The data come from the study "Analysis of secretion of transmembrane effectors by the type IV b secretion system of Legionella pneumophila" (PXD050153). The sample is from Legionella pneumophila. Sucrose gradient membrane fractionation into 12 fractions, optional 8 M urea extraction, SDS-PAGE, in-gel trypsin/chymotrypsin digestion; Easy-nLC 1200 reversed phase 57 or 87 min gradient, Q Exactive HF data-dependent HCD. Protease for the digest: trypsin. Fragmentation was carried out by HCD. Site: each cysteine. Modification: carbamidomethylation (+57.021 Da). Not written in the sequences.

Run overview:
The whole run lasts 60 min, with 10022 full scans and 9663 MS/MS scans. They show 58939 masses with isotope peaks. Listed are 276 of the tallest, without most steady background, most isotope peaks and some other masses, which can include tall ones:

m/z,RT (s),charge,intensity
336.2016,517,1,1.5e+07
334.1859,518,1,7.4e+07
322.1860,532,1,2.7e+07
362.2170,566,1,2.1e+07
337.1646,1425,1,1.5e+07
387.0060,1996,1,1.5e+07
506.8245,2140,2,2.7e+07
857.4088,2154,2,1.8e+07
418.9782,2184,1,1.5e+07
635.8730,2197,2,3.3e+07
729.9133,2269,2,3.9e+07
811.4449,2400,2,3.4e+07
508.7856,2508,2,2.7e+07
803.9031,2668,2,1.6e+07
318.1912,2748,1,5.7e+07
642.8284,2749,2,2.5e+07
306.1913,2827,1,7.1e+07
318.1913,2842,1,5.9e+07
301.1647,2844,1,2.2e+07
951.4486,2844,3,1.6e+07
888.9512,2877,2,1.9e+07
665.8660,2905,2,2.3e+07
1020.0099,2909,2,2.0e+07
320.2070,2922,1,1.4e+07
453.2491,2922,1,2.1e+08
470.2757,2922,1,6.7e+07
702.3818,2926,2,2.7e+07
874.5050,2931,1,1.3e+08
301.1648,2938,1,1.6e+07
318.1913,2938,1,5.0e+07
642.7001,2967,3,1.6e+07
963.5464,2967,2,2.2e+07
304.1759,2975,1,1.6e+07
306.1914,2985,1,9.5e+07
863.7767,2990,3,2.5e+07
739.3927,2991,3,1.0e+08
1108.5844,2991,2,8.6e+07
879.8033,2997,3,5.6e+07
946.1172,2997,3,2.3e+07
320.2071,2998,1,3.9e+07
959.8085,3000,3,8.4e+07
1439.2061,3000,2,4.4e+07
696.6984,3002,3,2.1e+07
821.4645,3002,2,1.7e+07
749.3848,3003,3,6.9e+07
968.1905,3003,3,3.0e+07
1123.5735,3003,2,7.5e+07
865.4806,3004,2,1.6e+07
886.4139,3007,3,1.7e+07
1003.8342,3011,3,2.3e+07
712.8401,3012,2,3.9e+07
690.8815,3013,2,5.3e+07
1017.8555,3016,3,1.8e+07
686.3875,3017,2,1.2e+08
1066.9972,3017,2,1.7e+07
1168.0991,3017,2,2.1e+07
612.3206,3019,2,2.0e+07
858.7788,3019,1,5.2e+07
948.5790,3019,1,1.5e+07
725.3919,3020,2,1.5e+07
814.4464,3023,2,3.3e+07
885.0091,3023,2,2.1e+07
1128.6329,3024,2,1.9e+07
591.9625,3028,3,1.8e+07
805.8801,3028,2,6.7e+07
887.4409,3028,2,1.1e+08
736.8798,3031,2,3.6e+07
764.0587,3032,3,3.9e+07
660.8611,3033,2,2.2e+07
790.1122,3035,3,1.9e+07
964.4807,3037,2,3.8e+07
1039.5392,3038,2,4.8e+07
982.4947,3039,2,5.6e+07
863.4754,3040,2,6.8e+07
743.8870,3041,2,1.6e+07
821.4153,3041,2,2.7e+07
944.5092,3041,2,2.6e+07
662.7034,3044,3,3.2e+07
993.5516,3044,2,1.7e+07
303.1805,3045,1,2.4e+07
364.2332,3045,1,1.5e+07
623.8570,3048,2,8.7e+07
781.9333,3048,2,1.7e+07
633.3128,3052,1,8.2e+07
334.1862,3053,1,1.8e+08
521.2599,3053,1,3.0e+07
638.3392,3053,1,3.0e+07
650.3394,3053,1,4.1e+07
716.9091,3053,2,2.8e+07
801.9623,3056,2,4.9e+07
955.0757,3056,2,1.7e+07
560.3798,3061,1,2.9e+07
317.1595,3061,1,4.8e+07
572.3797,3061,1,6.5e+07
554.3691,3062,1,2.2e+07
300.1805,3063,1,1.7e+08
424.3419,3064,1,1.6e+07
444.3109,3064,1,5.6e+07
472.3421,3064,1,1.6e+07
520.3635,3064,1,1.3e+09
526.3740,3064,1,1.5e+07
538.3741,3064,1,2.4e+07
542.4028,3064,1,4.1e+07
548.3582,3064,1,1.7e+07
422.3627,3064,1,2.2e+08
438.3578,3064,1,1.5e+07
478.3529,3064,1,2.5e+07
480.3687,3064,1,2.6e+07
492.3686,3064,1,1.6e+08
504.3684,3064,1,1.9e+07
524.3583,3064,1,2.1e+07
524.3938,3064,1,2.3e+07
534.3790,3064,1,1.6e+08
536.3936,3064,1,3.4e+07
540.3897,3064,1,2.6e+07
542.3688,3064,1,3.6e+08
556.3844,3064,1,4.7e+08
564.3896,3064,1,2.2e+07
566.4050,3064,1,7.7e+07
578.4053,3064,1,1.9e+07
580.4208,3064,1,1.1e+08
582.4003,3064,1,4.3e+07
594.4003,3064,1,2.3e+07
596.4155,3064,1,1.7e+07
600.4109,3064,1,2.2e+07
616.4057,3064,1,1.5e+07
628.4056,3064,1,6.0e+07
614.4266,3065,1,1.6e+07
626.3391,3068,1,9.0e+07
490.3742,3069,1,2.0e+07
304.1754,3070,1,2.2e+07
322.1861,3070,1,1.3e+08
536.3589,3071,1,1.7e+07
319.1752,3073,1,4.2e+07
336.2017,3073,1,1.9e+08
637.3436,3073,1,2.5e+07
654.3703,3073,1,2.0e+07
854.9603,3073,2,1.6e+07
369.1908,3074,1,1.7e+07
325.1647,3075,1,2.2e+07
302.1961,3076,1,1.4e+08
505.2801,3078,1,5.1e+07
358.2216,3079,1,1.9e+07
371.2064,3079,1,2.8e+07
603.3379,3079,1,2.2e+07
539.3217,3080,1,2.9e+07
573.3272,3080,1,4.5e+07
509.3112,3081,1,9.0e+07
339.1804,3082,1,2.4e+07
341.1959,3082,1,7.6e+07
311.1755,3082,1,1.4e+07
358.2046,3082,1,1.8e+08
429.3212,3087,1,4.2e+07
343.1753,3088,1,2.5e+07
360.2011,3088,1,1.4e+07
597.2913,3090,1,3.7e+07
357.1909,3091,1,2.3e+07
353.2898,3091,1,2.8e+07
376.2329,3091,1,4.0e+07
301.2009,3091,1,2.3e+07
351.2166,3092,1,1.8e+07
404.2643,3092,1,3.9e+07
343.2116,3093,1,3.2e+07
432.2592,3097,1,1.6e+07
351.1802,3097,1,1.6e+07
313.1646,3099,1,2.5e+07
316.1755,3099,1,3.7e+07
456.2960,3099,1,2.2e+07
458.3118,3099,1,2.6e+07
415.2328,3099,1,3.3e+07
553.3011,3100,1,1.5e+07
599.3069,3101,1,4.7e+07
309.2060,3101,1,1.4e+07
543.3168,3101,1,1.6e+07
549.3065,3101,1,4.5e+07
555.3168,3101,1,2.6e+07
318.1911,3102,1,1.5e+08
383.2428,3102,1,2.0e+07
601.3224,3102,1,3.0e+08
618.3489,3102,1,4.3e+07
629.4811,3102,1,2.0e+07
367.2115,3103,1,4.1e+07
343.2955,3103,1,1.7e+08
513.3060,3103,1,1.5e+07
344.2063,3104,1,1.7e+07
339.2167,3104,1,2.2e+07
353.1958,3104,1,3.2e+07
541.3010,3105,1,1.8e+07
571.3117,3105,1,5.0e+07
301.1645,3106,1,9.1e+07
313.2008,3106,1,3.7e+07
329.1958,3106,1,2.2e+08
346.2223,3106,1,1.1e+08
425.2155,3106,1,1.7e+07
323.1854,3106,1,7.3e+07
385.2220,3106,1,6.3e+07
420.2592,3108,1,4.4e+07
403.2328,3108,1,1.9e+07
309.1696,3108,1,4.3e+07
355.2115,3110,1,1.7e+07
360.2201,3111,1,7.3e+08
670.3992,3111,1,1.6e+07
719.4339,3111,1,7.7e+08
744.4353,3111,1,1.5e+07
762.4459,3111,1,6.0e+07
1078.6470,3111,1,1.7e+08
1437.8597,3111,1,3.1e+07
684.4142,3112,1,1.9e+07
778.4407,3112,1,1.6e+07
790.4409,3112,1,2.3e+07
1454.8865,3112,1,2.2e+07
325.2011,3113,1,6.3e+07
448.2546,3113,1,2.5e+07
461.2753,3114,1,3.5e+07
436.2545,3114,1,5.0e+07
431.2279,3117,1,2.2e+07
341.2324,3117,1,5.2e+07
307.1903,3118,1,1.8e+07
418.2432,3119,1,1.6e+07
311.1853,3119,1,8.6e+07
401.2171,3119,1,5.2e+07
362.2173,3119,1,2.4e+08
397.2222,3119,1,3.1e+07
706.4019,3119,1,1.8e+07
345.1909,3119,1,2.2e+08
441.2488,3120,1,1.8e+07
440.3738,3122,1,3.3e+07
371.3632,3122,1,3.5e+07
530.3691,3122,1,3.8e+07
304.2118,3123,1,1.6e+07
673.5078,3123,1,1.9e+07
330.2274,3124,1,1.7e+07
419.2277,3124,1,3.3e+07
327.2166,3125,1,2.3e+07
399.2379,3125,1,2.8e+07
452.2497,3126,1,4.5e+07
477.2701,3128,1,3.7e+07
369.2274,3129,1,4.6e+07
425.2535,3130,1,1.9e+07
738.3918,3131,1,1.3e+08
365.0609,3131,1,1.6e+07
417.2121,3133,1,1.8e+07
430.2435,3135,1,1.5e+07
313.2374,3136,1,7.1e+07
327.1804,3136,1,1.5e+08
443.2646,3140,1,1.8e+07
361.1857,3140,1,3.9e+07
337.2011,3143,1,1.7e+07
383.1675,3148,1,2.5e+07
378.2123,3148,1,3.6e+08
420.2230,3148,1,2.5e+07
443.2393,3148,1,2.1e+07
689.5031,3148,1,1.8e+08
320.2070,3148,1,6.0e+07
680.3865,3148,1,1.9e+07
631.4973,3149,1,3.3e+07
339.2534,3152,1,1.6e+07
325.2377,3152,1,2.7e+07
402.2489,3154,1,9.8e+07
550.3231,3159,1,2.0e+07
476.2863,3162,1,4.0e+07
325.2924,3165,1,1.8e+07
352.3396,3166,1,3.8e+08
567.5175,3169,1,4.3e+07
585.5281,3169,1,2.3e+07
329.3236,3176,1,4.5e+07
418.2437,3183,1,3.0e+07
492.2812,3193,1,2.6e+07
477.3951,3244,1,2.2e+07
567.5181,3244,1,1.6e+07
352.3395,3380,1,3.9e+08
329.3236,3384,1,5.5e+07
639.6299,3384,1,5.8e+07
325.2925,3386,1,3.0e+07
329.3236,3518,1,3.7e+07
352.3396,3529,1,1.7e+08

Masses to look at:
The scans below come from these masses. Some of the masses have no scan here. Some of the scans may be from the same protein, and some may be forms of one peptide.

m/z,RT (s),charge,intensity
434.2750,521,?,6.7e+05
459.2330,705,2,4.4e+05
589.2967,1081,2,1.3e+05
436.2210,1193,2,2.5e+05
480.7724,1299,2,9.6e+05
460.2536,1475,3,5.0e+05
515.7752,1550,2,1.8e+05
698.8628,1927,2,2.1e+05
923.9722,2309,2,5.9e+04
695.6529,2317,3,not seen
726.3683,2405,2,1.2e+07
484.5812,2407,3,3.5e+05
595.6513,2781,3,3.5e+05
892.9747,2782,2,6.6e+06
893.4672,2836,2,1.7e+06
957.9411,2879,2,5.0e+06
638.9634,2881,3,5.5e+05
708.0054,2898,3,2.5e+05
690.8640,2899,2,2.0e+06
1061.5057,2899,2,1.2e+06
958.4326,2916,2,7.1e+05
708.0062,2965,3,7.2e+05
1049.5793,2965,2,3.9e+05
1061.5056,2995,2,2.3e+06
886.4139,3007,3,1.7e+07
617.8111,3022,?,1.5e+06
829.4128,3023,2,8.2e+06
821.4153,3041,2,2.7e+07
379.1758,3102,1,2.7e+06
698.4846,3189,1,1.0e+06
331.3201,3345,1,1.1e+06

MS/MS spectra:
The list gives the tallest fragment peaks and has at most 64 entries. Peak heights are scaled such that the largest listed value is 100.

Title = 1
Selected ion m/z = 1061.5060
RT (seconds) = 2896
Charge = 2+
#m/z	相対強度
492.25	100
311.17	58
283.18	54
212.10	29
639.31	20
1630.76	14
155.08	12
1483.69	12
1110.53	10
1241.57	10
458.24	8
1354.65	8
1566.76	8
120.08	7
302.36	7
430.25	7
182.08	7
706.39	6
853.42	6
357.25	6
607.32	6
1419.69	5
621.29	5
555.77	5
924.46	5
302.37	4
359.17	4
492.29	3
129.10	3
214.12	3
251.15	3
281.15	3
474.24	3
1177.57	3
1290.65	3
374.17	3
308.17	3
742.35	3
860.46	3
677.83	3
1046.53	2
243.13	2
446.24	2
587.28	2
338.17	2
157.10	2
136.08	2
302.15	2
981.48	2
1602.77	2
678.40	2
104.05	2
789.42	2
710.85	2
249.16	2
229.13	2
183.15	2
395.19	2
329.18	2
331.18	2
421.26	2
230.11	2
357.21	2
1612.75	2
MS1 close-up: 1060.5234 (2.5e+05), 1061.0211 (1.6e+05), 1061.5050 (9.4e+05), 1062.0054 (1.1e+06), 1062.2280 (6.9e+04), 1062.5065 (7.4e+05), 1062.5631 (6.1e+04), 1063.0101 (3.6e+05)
Candidate: LHGLADVM[Oxidation]AGEMIEFPGGVY, 99%
Ion assignments: 492.25 y5, 311.17 int PGGV, 212.10 int PGG, 639.31 y6, 1630.76 b15, 155.08 int PG, 1483.69 b14, 1110.53 b11, 1241.57 b12, 1354.65 b13, 1566.76 b15-64, 120.08 imm(F), 182.08 y1, 706.39 b7, 853.42 b8, 607.32 b6, 1419.69 b14-64, 621.29 b12(2+), 555.77 b11(2+), 924.46 b9, 359.17 int FPGG, 492.29 b5, 129.10 int GV-28, 214.12 int GGV, 251.15 b2, 281.15 y2, 1177.57 b12-64, 1290.65 b13-64, 374.17 int EMI, 308.17 b3, 742.35 b14(2+), 860.46 b9-64, 677.83 b13(2+), 1046.53 b11-64, 243.13 int IE, 338.17 y3, 157.10 int GV, 136.08 imm(Y), 302.15 int FPG, 981.48 b10, 1602.77 a15, 678.40 a7, 104.05 imm(M), 789.42 b8-64, 395.19 y4, 421.26 b4, 1612.75 b15-18

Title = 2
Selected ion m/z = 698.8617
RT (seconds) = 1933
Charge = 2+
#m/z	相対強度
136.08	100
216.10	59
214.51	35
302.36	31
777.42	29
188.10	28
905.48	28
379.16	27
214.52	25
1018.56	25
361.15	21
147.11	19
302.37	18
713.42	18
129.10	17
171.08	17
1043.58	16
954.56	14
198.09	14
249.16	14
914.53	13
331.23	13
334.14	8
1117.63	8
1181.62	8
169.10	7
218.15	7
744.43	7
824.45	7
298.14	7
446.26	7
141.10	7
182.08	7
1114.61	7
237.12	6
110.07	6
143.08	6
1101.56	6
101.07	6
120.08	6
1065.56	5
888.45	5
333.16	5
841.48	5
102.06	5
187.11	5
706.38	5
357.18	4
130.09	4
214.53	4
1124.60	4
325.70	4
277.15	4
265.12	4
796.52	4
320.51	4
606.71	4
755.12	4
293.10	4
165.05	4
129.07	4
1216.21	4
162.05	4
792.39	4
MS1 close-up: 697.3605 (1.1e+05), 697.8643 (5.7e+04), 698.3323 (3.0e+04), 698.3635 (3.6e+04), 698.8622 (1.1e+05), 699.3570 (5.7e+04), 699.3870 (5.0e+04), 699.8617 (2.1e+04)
Candidate: NTYLQAM[Oxidation]IDLAK, 99%
Ion assignments: 136.08 imm(Y), 216.10 b2, 777.42 y7, 188.10 a2, 905.48 y8, 379.16 b3, 1018.56 y9, 361.15 b3-18, 147.11 y1, 713.42 y7-64, 129.10 y1-18, 954.56 y9-64, 198.09 b2-18, 249.16 int YL-28, 331.23 y3, 1117.63 y10-64, 1181.62 y10, 218.15 y2, 446.26 y4, 237.12 int TY-28, 101.07 imm(Q), 888.45 y8-17, 841.48 y8-64, 706.38 y6, 130.09 y1-17, 277.15 int YL, 265.12 int TY
Probable second peptide in the scan: VSPAEGIEINLQK (2+), giving 187.11 b2, 744.43 y6, 914.53 y8, 1043.58 y9, 1114.61 y10

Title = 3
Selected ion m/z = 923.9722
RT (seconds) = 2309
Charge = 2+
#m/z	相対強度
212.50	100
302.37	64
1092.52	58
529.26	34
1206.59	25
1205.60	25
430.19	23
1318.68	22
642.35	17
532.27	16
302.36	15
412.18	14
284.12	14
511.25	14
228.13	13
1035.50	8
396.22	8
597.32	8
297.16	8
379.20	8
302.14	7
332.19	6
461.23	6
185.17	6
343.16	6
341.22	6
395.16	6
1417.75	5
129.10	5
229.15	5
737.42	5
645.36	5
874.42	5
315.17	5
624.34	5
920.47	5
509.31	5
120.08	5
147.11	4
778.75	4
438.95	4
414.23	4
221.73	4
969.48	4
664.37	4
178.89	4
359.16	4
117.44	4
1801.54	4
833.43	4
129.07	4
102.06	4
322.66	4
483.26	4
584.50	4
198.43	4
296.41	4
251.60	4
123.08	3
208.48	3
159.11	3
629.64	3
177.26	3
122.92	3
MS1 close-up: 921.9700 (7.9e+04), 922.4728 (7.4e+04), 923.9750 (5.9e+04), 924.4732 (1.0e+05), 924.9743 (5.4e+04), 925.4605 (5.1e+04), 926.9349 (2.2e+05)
Candidate: DSVGAVILGDSSTLAEGQK, 99%
Ion assignments: 1092.52 y11, 529.26 b6, 1205.60 y12, 430.19 b5, 1318.68 y13, 642.35 b7, 532.27 y5, 412.18 b5-18, 284.12 b3-18, 511.25 b6-18, 228.13 int VGA, 1035.50 y10, 302.14 b3, 332.19 y3, 461.23 y4, 341.22 int GAVI, 1417.75 y14, 129.10 y1-18, 737.42 b8-18, 645.36 y6, 315.17 y3-17, 624.34 b7-18, 920.47 y9, 147.11 y1, 359.16 b4, 833.43 y8, 129.07 int GA, 102.06 imm(E)

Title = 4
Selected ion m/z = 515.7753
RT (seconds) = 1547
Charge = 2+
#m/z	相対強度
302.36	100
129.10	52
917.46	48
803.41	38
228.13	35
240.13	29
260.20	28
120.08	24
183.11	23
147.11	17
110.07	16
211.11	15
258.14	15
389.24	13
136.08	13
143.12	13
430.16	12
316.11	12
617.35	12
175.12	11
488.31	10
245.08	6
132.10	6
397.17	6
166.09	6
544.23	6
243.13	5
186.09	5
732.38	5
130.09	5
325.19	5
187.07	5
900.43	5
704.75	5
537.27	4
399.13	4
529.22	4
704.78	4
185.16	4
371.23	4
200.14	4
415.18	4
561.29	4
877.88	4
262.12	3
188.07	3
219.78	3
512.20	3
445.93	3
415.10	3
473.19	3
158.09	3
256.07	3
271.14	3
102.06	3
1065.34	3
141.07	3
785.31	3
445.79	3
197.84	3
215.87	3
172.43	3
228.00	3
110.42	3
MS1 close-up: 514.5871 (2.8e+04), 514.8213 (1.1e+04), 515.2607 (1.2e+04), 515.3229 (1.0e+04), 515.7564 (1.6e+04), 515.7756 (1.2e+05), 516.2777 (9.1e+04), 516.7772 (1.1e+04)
Candidate: INADEVEKL, 99%
Ion assignments: 917.46 y8, 803.41 y7, 228.13 b2, 260.20 y2, 211.11 b2-17, 389.24 y3, 430.16 int NADE, 316.11 int ADE, 617.35 y5, 488.31 y4, 132.10 y1, 397.17 b4-17, 732.38 y6, 900.43 y8-17, 371.23 y3-18, 200.14 a2, 415.18 int ADEV, 473.19 int DEVE, 102.06 imm(E)

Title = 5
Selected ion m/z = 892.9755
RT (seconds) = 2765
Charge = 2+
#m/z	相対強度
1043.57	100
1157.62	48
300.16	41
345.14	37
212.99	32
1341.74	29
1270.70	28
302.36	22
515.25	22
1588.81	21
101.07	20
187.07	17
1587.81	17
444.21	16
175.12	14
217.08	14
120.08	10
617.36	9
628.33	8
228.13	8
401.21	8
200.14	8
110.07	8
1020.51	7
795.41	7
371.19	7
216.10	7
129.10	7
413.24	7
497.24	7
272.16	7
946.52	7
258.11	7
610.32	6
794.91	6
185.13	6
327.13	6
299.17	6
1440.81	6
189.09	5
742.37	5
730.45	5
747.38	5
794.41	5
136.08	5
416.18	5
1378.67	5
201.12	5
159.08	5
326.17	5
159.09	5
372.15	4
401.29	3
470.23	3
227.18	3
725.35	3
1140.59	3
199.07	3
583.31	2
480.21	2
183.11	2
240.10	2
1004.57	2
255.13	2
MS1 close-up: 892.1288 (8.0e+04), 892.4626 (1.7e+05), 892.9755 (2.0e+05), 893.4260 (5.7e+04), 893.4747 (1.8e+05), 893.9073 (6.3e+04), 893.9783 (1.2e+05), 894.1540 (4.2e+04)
Candidate: SEQVALNPSEISELIR, 99%
Ion assignments: 1043.57 y9, 1157.62 y10, 345.14 b3, 1341.74 y12, 1270.70 y11, 515.25 b5, 101.07 imm(Q), 444.21 b4, 175.12 y1, 217.08 b2, 617.36 y5, 628.33 b6, 228.13 int QV, 200.14 int QV-28, 497.24 b5-18, 946.52 y8, 258.11 int EQ, 610.32 b6-18, 185.13 int AL, 327.13 b3-18, 299.17 int QVA, 1440.81 y13, 189.09 a2, 742.37 b7, 730.45 y6, 201.12 int IS, 401.29 y3, 227.18 int LI, 725.35 b7-17, 1140.59 y10-17, 199.07 b2-18, 183.11 int IS-18, 240.10 int EQ-18

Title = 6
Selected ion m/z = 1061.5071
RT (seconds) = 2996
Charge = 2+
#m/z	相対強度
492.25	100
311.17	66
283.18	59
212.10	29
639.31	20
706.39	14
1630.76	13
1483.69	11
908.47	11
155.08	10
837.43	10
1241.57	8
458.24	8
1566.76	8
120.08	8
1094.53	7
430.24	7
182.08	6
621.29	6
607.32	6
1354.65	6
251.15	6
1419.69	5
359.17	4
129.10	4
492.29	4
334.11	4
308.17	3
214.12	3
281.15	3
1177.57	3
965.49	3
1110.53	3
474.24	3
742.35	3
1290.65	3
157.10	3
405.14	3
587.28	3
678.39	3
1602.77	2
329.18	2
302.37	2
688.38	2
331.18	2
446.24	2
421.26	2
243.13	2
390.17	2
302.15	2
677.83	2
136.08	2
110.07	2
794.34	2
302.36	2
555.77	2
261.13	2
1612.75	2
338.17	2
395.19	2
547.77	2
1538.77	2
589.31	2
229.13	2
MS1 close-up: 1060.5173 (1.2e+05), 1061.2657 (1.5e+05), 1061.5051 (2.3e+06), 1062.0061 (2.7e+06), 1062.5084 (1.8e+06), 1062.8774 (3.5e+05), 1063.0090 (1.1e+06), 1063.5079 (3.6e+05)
Same precursor as scan 1, but 2 min later. A modification may sit on another residue here, which would move the fragments between the two sites. Shared peaks include scan 1's b14(2+), b15, y1, y2, y3, y4, y5 and y6.
Candidate: LHGLADVMAGEM[Oxidation]IEFPGGVY, 99%
Ion assignments: 492.25 y5, 311.17 int PGGV, 212.10 int PGG, 639.31 y6, 706.39 b7, 1630.76 b15, 1483.69 b14, 908.47 b9, 155.08 int PG, 837.43 b8, 1241.57 b12, 1566.76 b15-64, 120.08 imm(F), 1094.53 b11, 182.08 y1, 621.29 b12(2+), 607.32 b6, 1354.65 b13, 251.15 b2, 1419.69 b14-64, 359.17 int FPGG, 129.10 int GV-28, 492.29 b5, 334.11 int GEM[Oxidation], 308.17 b3, 214.12 int GGV, 281.15 y2, 1177.57 b12-64, 965.49 b10, 742.35 b14(2+), 1290.65 b13-64, 157.10 int GV, 405.14 int AGEM[Oxidation], 678.39 a7, 1602.77 a15, 688.38 b7-18, 421.26 b4, 243.13 int IE, 390.17 int EM[Oxidation]I, 302.15 int FPG, 677.83 b13(2+), 136.08 imm(Y), 110.07 imm(H), 261.13 int M[Oxidation]I, 1612.75 b15-18, 338.17 y3, 395.19 y4, 547.77 b11(2+), 589.31 b6-18

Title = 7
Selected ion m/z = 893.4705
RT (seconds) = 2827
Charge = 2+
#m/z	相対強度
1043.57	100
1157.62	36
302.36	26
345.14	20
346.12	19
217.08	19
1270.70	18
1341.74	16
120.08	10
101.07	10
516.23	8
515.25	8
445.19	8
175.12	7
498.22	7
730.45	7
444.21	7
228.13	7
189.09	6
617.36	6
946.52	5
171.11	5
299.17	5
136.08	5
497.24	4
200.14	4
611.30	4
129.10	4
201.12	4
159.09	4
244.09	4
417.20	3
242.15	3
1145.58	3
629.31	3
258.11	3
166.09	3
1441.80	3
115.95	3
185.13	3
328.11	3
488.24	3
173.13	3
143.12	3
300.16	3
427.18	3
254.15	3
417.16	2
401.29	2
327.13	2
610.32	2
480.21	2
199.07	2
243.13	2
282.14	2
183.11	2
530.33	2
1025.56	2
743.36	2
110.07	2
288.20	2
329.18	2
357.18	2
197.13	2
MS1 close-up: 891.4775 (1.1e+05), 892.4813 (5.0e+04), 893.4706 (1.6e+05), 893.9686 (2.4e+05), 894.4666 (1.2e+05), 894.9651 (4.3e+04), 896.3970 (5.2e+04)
Candidate: SEQ[Deamidated]VALNPSEISELIR, 45%; SEQVALNPSEISELIR at M+1, 30%
Ion assignments, taking the likeliest candidate: 1043.57 y9, 1157.62 y10, 346.12 b3, 217.08 b2, 1270.70 y11, 1341.74 y12, 516.23 b5, 445.19 b4, 175.12 y1, 498.22 b5-18, 730.45 y6, 228.13 int LN, 189.09 a2, 617.36 y5, 946.52 y8, 171.11 int VA, 299.17 int ALN, 200.14 int LN-28, 611.30 b6-18, 201.12 int IS, 417.20 a4, 629.31 b6, 185.13 int AL, 328.11 b3-18, 488.24 a5, 173.13 int IS-28, 143.12 int VA-28, 300.16 int Q[Deamidated]VA, 427.18 b4-18, 401.29 y3, 199.07 b2-18, 243.13 int EI, 183.11 int IS-18, 530.33 y4, 1025.56 y9-18, 743.36 b7, 288.20 y2

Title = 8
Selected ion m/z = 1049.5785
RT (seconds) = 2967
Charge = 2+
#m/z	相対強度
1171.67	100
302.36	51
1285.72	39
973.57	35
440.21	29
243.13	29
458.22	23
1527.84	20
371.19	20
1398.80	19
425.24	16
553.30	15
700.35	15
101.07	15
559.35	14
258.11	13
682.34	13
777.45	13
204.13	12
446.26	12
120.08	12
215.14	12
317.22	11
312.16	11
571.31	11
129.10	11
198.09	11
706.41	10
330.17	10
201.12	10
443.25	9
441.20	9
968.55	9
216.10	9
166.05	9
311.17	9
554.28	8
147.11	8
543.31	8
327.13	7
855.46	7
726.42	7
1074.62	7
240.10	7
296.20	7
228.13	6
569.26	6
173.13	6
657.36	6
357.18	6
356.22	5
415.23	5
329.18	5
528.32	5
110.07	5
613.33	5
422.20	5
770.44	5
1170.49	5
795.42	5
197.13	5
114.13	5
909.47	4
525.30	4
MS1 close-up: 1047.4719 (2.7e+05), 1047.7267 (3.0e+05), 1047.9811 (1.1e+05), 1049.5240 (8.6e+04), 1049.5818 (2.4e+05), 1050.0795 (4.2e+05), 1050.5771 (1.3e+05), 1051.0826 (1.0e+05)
Candidate: LEQSIELNPTPVAFIELGK, 99%
Ion assignments: 1171.67 y11, 1285.72 y12, 973.57 y9, 440.21 b4-18, 243.13 b2, 458.22 b4, 1527.84 y14, 371.19 b3, 1398.80 y13, 553.30 b5-18, 700.35 b6, 101.07 imm(Q), 559.35 y5, 258.11 int EQ, 682.34 b6-18, 777.45 y7, 204.13 y2, 446.26 y4, 120.08 imm(F), 215.14 a2, 317.22 y3, 312.16 int SIE-18, 571.31 b5, 129.10 y1-18, 198.09 int QS-18, 706.41 y6, 330.17 int SIE, 201.12 int SI, 443.25 int SIEL, 441.20 b4-17, 216.10 int QS, 311.17 int QSI-18, 554.28 b5-17, 147.11 y1, 543.31 a5, 1074.62 y10, 240.10 int EQ-18, 228.13 int LN, 173.13 int SI-28, 657.36 int PVAFIE, 357.18 int ELN, 356.22 int IEL, 415.23 int PVAF, 329.18 int QSI, 528.32 int PVAFI, 613.33 int PTPVAF, 795.42 b7-18, 197.13 int PV, 909.47 b8-18

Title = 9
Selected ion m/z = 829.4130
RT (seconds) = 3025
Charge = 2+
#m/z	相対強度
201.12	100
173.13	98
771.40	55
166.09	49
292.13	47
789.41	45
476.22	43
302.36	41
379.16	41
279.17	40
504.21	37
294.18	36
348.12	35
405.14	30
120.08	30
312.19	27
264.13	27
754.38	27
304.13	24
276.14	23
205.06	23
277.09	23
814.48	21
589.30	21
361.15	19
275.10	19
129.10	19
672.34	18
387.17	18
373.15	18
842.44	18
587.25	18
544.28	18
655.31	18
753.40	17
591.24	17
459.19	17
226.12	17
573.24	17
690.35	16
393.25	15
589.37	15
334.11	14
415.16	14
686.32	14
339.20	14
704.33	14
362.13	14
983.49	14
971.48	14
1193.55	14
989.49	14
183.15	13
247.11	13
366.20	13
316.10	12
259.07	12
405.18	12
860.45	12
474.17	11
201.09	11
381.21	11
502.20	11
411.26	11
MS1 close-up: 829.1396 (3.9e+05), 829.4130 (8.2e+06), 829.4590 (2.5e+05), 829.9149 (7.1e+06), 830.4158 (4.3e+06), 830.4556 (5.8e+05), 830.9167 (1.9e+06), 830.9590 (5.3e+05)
Candidate: QYSPLTVAEM[Oxidation]GVSLF, 99%
Ion assignments: 771.40 b7-18, 166.09 y1, 292.13 b2, 789.41 b7, 476.22 b4, 379.16 b3, 279.17 y2, 294.18 int PLT-18, 348.12 int AEM[Oxidation], 405.14 int AEM[Oxidation]G, 120.08 imm(F), 312.19 int PLT, 264.13 a2, 304.13 int M[Oxidation]GV, 589.30 b5, 361.15 b3-18, 275.10 b2-17, 672.34 b6-18, 842.44 b8-18, 459.19 b4-17, 690.35 b6, 334.11 int EM[Oxidation]G, 362.13 b3-17, 971.48 b9-18, 1193.55 b11, 989.49 b9, 366.20 y3, 316.10 int EM[Oxidation]G-18, 860.45 b8, 411.26 int PLTV

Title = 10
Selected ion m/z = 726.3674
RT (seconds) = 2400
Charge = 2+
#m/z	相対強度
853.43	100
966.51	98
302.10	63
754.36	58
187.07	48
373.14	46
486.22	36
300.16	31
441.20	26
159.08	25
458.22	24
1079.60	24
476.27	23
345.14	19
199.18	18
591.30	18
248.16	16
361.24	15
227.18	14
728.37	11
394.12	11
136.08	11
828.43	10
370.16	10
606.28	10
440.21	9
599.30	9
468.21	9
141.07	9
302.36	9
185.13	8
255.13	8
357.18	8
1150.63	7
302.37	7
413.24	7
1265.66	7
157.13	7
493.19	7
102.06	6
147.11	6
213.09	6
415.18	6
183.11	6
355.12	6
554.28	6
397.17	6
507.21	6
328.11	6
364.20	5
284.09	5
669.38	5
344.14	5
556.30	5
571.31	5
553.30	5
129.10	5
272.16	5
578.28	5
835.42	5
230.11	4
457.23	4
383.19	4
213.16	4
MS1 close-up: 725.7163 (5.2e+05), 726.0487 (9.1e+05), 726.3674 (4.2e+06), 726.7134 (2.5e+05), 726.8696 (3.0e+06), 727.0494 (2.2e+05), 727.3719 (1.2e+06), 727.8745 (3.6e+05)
Candidate: GEDALIVYDDLTK, 99%
Ion assignments: 853.43 y7, 966.51 y8, 302.10 b3, 754.36 y6, 187.07 b2, 373.14 b4, 486.22 b5, 300.16 int DAL, 159.08 a2, 458.22 a5, 1079.60 y9, 476.27 y4, 345.14 a4, 199.18 int LI-28, 591.30 y5, 248.16 y2, 361.24 y3, 227.18 int LI, 394.12 int YDD, 136.08 imm(Y), 599.30 b6, 468.21 b5-18, 185.13 int AL, 1150.63 y10, 413.24 int DALI, 1265.66 y11, 157.13 int AL-28, 493.19 int VYDD, 102.06 imm(E), 147.11 y1, 355.12 b4-18, 507.21 int YDDL, 284.09 b3-18, 344.14 int DDL, 571.31 a6, 129.10 y1-18, 835.42 y7-18, 213.16 int IV

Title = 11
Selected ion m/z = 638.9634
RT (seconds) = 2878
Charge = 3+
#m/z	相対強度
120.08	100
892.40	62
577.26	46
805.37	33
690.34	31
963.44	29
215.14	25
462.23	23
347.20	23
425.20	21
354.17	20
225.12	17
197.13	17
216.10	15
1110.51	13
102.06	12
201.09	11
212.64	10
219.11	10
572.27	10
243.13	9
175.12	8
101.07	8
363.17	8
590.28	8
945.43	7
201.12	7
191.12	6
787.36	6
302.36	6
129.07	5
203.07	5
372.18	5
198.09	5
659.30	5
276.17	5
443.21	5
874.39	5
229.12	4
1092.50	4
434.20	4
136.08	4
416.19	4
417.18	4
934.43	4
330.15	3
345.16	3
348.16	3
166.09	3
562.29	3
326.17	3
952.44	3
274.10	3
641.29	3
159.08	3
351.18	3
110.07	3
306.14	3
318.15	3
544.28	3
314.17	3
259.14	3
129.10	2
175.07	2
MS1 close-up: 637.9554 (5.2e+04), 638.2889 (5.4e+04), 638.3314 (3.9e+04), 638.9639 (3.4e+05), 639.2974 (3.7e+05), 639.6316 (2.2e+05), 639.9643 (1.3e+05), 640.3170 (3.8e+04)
Candidate: ELEAFSQFASDLDDATR, 99%
Ion assignments: 120.08 imm(F), 892.40 y8, 577.26 y5, 805.37 b7, 690.34 y6, 963.44 y9, 215.14 a2, 462.23 y4, 347.20 y3, 425.20 b4-18, 354.17 b3-18, 225.12 b2-18, 216.10 int SQ, 1110.51 b10, 102.06 a1, 201.09 int EA, 219.11 int AF, 572.27 b5-18, 243.13 b2, 175.12 y1, 101.07 imm(Q), 363.17 int FSQ, 590.28 b5, 945.43 y9-18, 201.12 int DL-28, 191.12 int AF-28, 787.36 b7-18, 203.07 int SD, 372.18 b3, 198.09 int SQ-18, 659.30 b6-18, 276.17 y2, 443.21 b4, 874.39 y8-18, 229.12 int DL, 1092.50 b10-18, 434.20 int AFSQ, 934.43 b8-18, 330.15 int EAF-18, 345.16 int FSQ-18, 348.16 int EAF, 562.29 a5, 952.44 b8, 274.10 int ASD, 159.08 int AS, 306.14 int AFS, 314.17 int LEA, 259.14 y2-17, 175.07 int SD-28

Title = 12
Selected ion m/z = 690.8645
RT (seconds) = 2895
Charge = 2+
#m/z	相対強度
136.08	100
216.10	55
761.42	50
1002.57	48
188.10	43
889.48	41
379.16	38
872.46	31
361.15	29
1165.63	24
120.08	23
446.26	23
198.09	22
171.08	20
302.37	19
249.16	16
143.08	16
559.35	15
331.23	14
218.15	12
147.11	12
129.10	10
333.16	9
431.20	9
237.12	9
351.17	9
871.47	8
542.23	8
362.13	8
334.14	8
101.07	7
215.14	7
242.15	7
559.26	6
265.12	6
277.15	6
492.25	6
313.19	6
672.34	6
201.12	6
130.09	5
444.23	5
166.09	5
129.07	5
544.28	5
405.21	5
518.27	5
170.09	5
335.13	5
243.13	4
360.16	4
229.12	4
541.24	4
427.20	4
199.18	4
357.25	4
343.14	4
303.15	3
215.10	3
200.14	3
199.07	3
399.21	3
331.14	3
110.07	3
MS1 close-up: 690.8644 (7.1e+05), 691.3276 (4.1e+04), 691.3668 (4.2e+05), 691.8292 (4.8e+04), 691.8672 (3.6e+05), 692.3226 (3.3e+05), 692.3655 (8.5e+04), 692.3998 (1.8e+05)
Relative to scan 2, the neutral mass is about 15.99 Da lighter. Shared peaks include scan 2's b2, b3, y1, y2, y3 and y4. Moved by the same mass: that scan's y7 to 761.42, y8 to 889.48, y9 to 1002.57, y10 to 1165.63.
Candidate: NTYLQAMIDLAK, 99%
Ion assignments: 136.08 imm(Y), 216.10 b2, 761.42 y7, 1002.57 y9, 188.10 a2, 889.48 y8, 379.16 b3, 872.46 y8-17, 361.15 b3-18, 1165.63 y10, 446.26 y4, 198.09 b2-18, 249.16 int YL-28, 559.35 y5, 331.23 y3, 218.15 y2, 147.11 y1, 129.10 y1-18, 431.20 int AMID, 237.12 int TY-28, 351.17 a3, 871.47 y8-18, 362.13 b3-17, 101.07 imm(Q), 242.15 int LQ, 265.12 int TY, 277.15 int YL, 492.25 b4, 313.19 int LQA, 201.12 y2-17, 130.09 y1-17, 444.23 int LQAM, 405.21 int YLQ, 360.16 int MID, 229.12 int ID, 200.14 y2-18, 199.07 b2-17, 331.14 int QAM

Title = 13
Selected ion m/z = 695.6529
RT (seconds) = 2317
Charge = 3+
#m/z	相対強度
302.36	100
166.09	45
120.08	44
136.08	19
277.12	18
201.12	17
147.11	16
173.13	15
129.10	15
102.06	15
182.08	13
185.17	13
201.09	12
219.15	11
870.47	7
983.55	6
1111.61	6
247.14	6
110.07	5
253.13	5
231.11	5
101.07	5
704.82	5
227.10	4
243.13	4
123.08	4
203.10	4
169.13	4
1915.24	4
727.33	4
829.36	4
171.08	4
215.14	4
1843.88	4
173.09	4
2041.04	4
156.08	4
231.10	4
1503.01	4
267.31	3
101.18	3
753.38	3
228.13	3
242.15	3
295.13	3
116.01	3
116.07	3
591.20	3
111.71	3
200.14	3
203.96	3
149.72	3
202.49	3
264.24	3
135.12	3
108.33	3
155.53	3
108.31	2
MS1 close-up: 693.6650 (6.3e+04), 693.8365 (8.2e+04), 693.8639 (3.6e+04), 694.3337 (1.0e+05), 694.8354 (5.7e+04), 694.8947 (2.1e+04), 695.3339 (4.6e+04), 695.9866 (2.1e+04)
Candidate: unassigned

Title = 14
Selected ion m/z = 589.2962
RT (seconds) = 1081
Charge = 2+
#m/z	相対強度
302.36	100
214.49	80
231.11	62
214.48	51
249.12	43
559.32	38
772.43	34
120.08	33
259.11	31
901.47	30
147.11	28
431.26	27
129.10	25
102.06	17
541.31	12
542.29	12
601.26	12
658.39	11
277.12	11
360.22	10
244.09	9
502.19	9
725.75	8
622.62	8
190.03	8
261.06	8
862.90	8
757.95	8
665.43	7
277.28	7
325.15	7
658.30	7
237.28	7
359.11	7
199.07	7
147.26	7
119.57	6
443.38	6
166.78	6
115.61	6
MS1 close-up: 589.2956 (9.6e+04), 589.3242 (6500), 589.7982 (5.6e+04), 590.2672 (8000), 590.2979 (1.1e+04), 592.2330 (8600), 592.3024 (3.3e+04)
Candidate: EFENVQANVK, 99%
Ion assignments: 249.12 a2, 559.32 y5, 772.43 y7, 120.08 imm(F), 259.11 b2-18, 901.47 y8, 147.11 y1, 431.26 y4, 129.10 y1-18, 102.06 a1, 542.29 y5-17, 601.26 b5-18, 658.39 y6, 277.12 b2, 360.22 y3, 244.09 int EN, 502.19 b4-18

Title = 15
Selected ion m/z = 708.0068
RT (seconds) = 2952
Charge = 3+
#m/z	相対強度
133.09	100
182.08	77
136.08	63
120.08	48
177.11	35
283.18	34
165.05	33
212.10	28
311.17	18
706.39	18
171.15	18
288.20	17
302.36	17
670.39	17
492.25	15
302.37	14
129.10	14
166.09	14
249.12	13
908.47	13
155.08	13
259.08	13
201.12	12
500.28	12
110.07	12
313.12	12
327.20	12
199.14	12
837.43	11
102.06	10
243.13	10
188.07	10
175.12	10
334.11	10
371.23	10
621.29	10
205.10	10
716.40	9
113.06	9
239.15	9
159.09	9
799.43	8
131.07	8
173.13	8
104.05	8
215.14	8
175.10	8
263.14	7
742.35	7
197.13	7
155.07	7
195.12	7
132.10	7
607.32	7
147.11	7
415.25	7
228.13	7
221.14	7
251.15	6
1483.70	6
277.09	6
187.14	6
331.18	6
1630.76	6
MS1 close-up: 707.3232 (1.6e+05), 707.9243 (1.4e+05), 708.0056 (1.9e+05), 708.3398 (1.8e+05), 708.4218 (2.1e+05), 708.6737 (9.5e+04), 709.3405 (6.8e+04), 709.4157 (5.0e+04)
The same neutral mass as scan 6, in a different charge state. Shared peaks include scan 6's b8, b9, b12(2+), b14, b14(2+), b15, y1 and y5.
Candidate: LHGLADVMAGEM[Oxidation]IEFPGGVY, 90%
Ion assignments: 182.08 y1, 136.08 imm(Y), 120.08 imm(F), 212.10 int PGG, 311.17 int PGGV, 706.39 b7, 492.25 y5, 908.47 b9, 110.07 imm(H), 837.43 b8, 102.06 imm(E), 334.11 int GEM[Oxidation], 621.29 b12(2+), 104.05 imm(M), 263.14 y2-18, 742.35 b14(2+), 607.32 b6, 251.15 b2, 1483.70 b14, 1630.76 b15

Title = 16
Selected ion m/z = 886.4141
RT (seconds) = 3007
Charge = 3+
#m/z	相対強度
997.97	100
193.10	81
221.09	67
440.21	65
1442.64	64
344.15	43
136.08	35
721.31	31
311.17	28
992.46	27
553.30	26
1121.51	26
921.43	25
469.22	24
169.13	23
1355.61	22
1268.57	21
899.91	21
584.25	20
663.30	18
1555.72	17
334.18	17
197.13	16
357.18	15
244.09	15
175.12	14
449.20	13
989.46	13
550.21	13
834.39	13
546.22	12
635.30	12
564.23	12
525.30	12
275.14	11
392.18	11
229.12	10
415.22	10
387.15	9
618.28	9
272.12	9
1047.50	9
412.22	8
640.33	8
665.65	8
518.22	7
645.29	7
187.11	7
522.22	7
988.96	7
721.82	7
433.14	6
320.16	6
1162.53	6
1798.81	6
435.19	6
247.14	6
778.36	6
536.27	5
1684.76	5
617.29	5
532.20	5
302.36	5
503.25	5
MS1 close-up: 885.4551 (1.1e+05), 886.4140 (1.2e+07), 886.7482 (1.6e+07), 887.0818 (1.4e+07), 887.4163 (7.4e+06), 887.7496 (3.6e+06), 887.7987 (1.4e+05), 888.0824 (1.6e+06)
Candidate: GYLDDVPVNEISSFEASLHDYMR, 99%
Ion assignments: 997.97 y17(2+), 193.10 a2, 221.09 b2, 440.21 int PVNE, 1442.64 y12, 344.15 int LDD, 136.08 imm(Y), 721.31 y5, 311.17 int PVN, 992.46 y8, 553.30 int PVNEI, 1121.51 y9, 921.43 y7, 469.22 y3, 169.13 int VP-28, 1355.61 y11, 1268.57 y10, 899.91 y15(2+), 584.25 y4, 663.30 b6, 1555.72 y13, 334.18 b3, 197.13 int VP, 357.18 int NEI, 244.09 int NE, 175.12 y1, 449.20 b4, 989.46 y17-17(2+), 834.39 y6, 546.22 b5-18, 635.30 a6, 564.23 b5, 392.18 int YLD, 229.12 int LD, 1047.50 y18(2+), 640.33 int PVNEIS, 645.29 b6-18, 988.96 y17-18(2+), 721.82 y12(2+), 1162.53 y20(2+), 1798.81 y15, 435.19 int SFEA, 778.36 y13(2+), 1684.76 y14

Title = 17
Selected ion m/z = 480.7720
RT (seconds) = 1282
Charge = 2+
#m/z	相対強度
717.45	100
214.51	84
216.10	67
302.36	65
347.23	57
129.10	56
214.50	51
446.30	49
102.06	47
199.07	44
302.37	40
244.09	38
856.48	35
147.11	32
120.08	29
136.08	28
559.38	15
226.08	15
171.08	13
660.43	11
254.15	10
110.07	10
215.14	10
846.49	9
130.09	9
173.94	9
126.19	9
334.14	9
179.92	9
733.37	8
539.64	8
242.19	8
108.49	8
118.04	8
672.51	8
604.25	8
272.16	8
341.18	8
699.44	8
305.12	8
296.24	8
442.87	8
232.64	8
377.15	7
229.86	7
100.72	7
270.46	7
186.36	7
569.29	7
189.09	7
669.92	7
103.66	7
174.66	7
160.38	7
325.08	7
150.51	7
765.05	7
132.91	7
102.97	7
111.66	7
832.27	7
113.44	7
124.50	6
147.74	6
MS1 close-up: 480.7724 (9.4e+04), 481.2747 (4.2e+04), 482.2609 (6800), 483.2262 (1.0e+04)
Candidate: NEGTIVSLK, 99%
Ion assignments: 717.45 y7, 216.10 a2, 347.23 y3, 129.10 y1-18, 446.30 y4, 102.06 imm(E), 244.09 b2, 147.11 y1, 559.38 y5, 226.08 b2-18, 660.43 y6, 254.15 int GTI-18, 215.14 y4-17(2+), 846.49 y8, 130.09 y1-17, 242.19 y2-18, 272.16 int GTI, 699.44 y7-18

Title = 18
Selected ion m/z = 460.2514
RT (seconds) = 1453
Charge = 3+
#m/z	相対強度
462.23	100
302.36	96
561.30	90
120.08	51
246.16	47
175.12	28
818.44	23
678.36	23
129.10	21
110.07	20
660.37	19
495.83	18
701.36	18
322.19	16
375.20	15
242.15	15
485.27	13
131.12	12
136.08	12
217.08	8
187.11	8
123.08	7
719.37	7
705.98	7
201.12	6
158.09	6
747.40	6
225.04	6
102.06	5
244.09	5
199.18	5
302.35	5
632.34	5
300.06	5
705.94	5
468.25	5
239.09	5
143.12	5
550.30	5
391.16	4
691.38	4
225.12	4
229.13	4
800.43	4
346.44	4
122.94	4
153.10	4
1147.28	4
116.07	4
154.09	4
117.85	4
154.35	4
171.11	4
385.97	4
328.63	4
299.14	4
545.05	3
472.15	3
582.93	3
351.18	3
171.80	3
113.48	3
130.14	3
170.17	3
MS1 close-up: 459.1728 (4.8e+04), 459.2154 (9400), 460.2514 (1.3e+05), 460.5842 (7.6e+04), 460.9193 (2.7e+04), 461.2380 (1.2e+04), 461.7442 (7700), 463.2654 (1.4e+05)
Candidate: KIDQFSVVSEAR, 99%
Ion assignments: 462.23 y4, 561.30 y5, 120.08 imm(F), 246.16 y2, 175.12 y1, 818.44 b7, 660.37 y6, 701.36 b6-18, 375.20 y3, 485.27 b4, 217.08 int SE, 187.11 int SV, 719.37 b6, 158.09 y1-17, 747.40 y7, 102.06 imm(E), 244.09 int DQ, 632.34 b5, 468.25 b4-17, 391.16 int DQF, 691.38 a6, 229.13 y2-17, 800.43 b7-18, 351.18 b6-18(2+)

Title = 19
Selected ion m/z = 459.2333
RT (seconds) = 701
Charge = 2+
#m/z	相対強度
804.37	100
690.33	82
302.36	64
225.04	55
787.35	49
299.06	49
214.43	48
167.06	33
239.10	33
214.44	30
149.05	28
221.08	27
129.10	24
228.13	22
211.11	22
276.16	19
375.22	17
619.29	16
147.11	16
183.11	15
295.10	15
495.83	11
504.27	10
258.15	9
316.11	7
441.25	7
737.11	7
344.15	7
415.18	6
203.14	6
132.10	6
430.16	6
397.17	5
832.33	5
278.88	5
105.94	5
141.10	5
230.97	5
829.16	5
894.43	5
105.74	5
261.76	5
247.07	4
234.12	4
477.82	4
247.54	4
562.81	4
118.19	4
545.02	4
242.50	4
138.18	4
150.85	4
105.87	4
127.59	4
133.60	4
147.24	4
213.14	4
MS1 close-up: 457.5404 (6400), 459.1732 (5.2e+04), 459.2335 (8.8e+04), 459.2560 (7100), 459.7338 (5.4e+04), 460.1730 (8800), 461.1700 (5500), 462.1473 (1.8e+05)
Relative to scan 4, this peptide measures about 113.08 Da lighter. Shared peaks include that scan's b2. Shifted by that mass: that scan's y2 to 147.11 (y1 here), y3 to 276.16 (y2 here), y4 to 375.22 (y3 here), y5 to 504.27 (y4 here), y6 to 619.29 (y5 here).
Candidate: INADEVEK, 99%
Ion assignments: 804.37 y7, 690.33 y6, 787.35 y7-17, 129.10 y1-18, 228.13 b2, 211.11 b2-17, 276.16 y2, 375.22 y3, 619.29 y5, 147.11 y1, 504.27 y4, 258.15 y2-18, 316.11 int ADE, 344.15 int DEV, 415.18 int ADEV, 430.16 int NADE, 397.17 b4-17

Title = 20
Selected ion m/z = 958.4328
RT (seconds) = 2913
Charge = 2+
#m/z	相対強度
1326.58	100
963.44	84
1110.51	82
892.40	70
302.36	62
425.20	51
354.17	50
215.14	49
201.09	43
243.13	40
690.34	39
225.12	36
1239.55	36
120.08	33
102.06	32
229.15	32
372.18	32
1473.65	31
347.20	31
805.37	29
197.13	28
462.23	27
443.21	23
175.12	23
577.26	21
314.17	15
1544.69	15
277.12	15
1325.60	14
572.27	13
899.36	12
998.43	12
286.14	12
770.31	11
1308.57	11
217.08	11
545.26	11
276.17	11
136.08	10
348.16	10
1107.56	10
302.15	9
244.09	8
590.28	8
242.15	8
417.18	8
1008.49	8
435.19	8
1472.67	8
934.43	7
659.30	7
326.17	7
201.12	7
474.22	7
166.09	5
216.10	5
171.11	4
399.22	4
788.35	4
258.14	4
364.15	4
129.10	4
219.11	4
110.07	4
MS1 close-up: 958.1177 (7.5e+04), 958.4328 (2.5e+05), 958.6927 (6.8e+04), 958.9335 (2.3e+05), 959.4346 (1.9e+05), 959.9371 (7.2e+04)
Compared with scan 11, the neutral mass is about 0.98 Da heavier. Recurring here: that scan's y1, y2, y3, y4, y5, y6, y8 and y9.
Candidate: ELEAFSQ[Deamidated]FASDLDDATR, 99%
Ion assignments: 1326.58 y12, 963.44 y9, 1110.51 y10, 892.40 y8, 425.20 b4-18, 354.17 b3-18, 215.14 a2, 201.09 int EA, 243.13 b2, 690.34 y6, 225.12 b2-18, 1239.55 y11, 120.08 imm(F), 102.06 a1, 372.18 b3, 1473.65 y13, 347.20 y3, 805.37 y7, 462.23 y4, 443.21 b4, 175.12 y1, 577.26 y5, 314.17 int LEA, 1544.69 y14, 277.12 int Q[Deamidated]F, 572.27 b5-18, 1308.57 y12-18, 217.08 int SQ[Deamidated], 276.17 y2, 348.16 int EAF, 590.28 b5, 435.19 int EAFS, 659.30 b6-18, 788.35 b7-18, 364.15 int FSQ[Deamidated], 219.11 int AF

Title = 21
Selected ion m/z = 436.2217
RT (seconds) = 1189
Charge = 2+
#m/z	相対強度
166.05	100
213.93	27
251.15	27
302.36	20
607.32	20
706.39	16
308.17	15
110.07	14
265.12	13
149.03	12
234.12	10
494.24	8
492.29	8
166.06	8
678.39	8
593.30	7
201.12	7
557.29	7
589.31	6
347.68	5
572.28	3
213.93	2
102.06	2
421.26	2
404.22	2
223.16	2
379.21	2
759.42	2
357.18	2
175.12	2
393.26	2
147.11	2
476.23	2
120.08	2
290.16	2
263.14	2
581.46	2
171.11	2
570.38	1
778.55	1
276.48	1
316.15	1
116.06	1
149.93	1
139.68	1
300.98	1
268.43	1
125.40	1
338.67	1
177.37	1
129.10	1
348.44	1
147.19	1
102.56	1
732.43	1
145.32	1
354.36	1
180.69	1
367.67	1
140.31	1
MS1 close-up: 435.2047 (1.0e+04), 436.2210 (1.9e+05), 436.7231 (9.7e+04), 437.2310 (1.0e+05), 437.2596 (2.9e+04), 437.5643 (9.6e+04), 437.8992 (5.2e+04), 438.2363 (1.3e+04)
Against scan 1, the neutral mass is about 1250.57 Da lighter. Shared peaks include that scan's b2, b3, b4, b5, b6 and b7.
Candidate: LHGLADVM[Oxidation], 99%
Ion assignments: 166.05 y1, 251.15 b2, 607.32 b6, 706.39 b7, 308.17 b3, 110.07 imm(H), 265.12 y2, 492.29 b5, 678.39 a7, 201.12 y2-64, 557.29 y6-64, 589.31 b6-18, 102.06 y1-64, 421.26 b4, 404.22 precursor-64(2+), 223.16 a2, 379.21 int HGLA, 357.18 int GLAD, 393.26 a4, 290.16 b3-18, 171.11 int GL, 316.15 y3-64

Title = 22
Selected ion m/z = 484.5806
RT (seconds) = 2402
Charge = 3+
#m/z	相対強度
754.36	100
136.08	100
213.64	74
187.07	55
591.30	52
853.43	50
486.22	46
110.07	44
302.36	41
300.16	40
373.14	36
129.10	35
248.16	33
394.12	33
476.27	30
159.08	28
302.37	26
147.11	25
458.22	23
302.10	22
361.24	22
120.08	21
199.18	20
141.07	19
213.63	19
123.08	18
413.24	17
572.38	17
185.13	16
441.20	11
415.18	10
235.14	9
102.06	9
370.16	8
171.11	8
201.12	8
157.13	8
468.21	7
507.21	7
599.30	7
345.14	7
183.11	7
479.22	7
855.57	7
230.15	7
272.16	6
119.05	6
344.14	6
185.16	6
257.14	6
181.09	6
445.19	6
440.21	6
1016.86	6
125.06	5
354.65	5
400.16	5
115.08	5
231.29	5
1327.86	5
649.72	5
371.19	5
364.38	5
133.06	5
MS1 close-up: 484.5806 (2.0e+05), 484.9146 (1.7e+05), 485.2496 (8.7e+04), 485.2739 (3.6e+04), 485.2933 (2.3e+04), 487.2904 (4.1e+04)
The same neutral mass as scan 10, in a different charge state and at about the same time. The peaks in common include that scan's b6, y1, y2, y3, y4, y5, y6 and y7.
Candidate: GEDALIVYDDLTK, 99%
Ion assignments: 754.36 y6, 136.08 imm(Y), 187.07 b2, 591.30 y5, 853.43 y7, 486.22 b5, 300.16 int DAL, 373.14 b4, 129.10 y1-18, 248.16 y2, 394.12 int YDD, 476.27 y4, 159.08 a2, 147.11 y1, 458.22 a5, 302.10 b3, 361.24 y3, 413.24 int DALI, 185.13 int AL, 102.06 imm(E), 157.13 int AL-28, 468.21 b5-18, 507.21 int YDDL, 599.30 b6, 345.14 a4, 230.15 y2-18, 344.14 int DDL, 445.19 int DDLT

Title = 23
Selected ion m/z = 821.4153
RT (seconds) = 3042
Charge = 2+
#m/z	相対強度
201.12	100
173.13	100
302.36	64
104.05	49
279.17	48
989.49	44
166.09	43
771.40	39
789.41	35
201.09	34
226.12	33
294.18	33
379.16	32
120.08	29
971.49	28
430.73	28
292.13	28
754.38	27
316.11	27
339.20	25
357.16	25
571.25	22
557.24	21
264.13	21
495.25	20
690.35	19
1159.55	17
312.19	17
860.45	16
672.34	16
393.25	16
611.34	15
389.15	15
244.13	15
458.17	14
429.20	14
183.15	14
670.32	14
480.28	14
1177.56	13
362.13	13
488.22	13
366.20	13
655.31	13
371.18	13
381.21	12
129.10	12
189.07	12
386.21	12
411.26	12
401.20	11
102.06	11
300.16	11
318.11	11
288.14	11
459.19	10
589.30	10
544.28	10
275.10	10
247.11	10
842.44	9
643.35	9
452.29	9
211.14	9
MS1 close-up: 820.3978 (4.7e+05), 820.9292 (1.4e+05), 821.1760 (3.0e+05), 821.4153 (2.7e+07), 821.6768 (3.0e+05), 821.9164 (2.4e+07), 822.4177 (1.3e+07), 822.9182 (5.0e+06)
Against scan 9, the neutral mass is about 16.00 Da lighter. The peaks in common include scan 9's b5, b6, b7, b8, b9, y1, y2 and y3. Shifted by that mass: that scan's b11 to 1177.56.
Candidate: QYSPLTVAEMGVSLF, 99%
Ion assignments: 104.05 imm(M), 279.17 y2, 989.49 b9, 166.09 y1, 771.40 b7-18, 789.41 b7, 226.12 int GVS-18, 294.18 int PLT-18, 379.16 b3, 120.08 imm(F), 971.49 b9-18, 292.13 b2, 264.13 a2, 690.35 b6, 1159.55 b11-18, 312.19 int PLT, 860.45 b8, 672.34 b6-18, 611.34 int PLTVAE, 389.15 int AEMG, 244.13 int GVS, 1177.56 b11, 362.13 b3-17, 366.20 y3, 411.26 int PLTV, 401.20 int TVAE, 102.06 imm(E), 300.16 int VAE, 318.11 int EMG, 288.14 int MGV, 459.19 b4-17, 589.30 b5, 275.10 b2-17, 842.44 b8-18

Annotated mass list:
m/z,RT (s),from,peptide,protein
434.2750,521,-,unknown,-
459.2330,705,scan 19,INADEVEK,atpA2
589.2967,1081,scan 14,EFENVQANVK,Aspartyl/asparaginyl beta-hydroxylase domain-containing protein (A0A2S6EXJ3)
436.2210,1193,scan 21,LHGLADVM[Oxidation],atpA2
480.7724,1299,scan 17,NEGTIVSLK,atpA2
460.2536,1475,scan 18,KIDQFSVVSEAR,atpA2
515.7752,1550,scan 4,INADEVEKL,atpA2
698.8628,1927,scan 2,NTYLQAM[Oxidation]IDLAK,Protoporphyrinogen oxidase (A0AAP3HAC0)
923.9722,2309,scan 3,DSVGAVILGDSSTLAEGQK,atpA2
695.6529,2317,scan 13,unknown,-
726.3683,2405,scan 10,GEDALIVYDDLTK,atpA2
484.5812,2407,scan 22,GEDALIVYDDLTK,atpA2
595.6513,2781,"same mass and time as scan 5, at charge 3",SEQVALNPSEISELIR,atpA2
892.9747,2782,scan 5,SEQVALNPSEISELIR,atpA2
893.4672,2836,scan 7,SEQ[Deamidated]VALNPSEISELIR (only a guess),"atpA2, if the peptide is right"
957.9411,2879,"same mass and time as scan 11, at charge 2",ELEAFSQFASDLDDATR,atpA2
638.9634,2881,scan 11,ELEAFSQFASDLDDATR,atpA2
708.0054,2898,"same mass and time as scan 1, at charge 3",LHGLADVM[Oxidation]AGEMIEFPGGVY,atpA2
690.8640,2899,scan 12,NTYLQAMIDLAK,Protoporphyrinogen oxidase (A0AAP3HAC0)
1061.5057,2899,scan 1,LHGLADVM[Oxidation]AGEMIEFPGGVY,atpA2
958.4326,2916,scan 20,ELEAFSQ[Deamidated]FASDLDDATR,atpA2
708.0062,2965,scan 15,LHGLADVMAGEM[Oxidation]IEFPGGVY,atpA2
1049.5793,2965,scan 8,LEQSIELNPTPVAFIELGK,Protoporphyrinogen oxidase (A0AAP3HAC0)
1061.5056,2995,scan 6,LHGLADVMAGEM[Oxidation]IEFPGGVY,atpA2
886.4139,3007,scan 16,GYLDDVPVNEISSFEASLHDYMR,atpA2
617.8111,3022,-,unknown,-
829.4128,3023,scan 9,QYSPLTVAEM[Oxidation]GVSLF,atpA2
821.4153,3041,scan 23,QYSPLTVAEMGVSLF,atpA2
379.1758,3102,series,"probably a PEG-type polymer or detergent, one of a series with steps of C2H4O",-
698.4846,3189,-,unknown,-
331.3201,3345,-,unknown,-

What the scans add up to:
- Scans 1, 3, 4, 5, 6, 9, 10, 11, 15, 16, 17, 18, 19, 20, 21, 22 and 23: 12 peptides of ATP synthase subunit alpha 2 (atpA2, Q5ZR99). These scans cover residues 2-17, 19-39, 45-64, 73-91, 257-269, 308-316, 406-422, 439-453 and 458-480 of its 517 residues. Scan 7 may belong here too.
- Scans 2, 8 and 12: 2 peptides of Protoporphyrinogen oxidase (O6C86_00045, A0AAP3HAC0). These scans cover residues 230-241 and 349-367 of its 395 residues.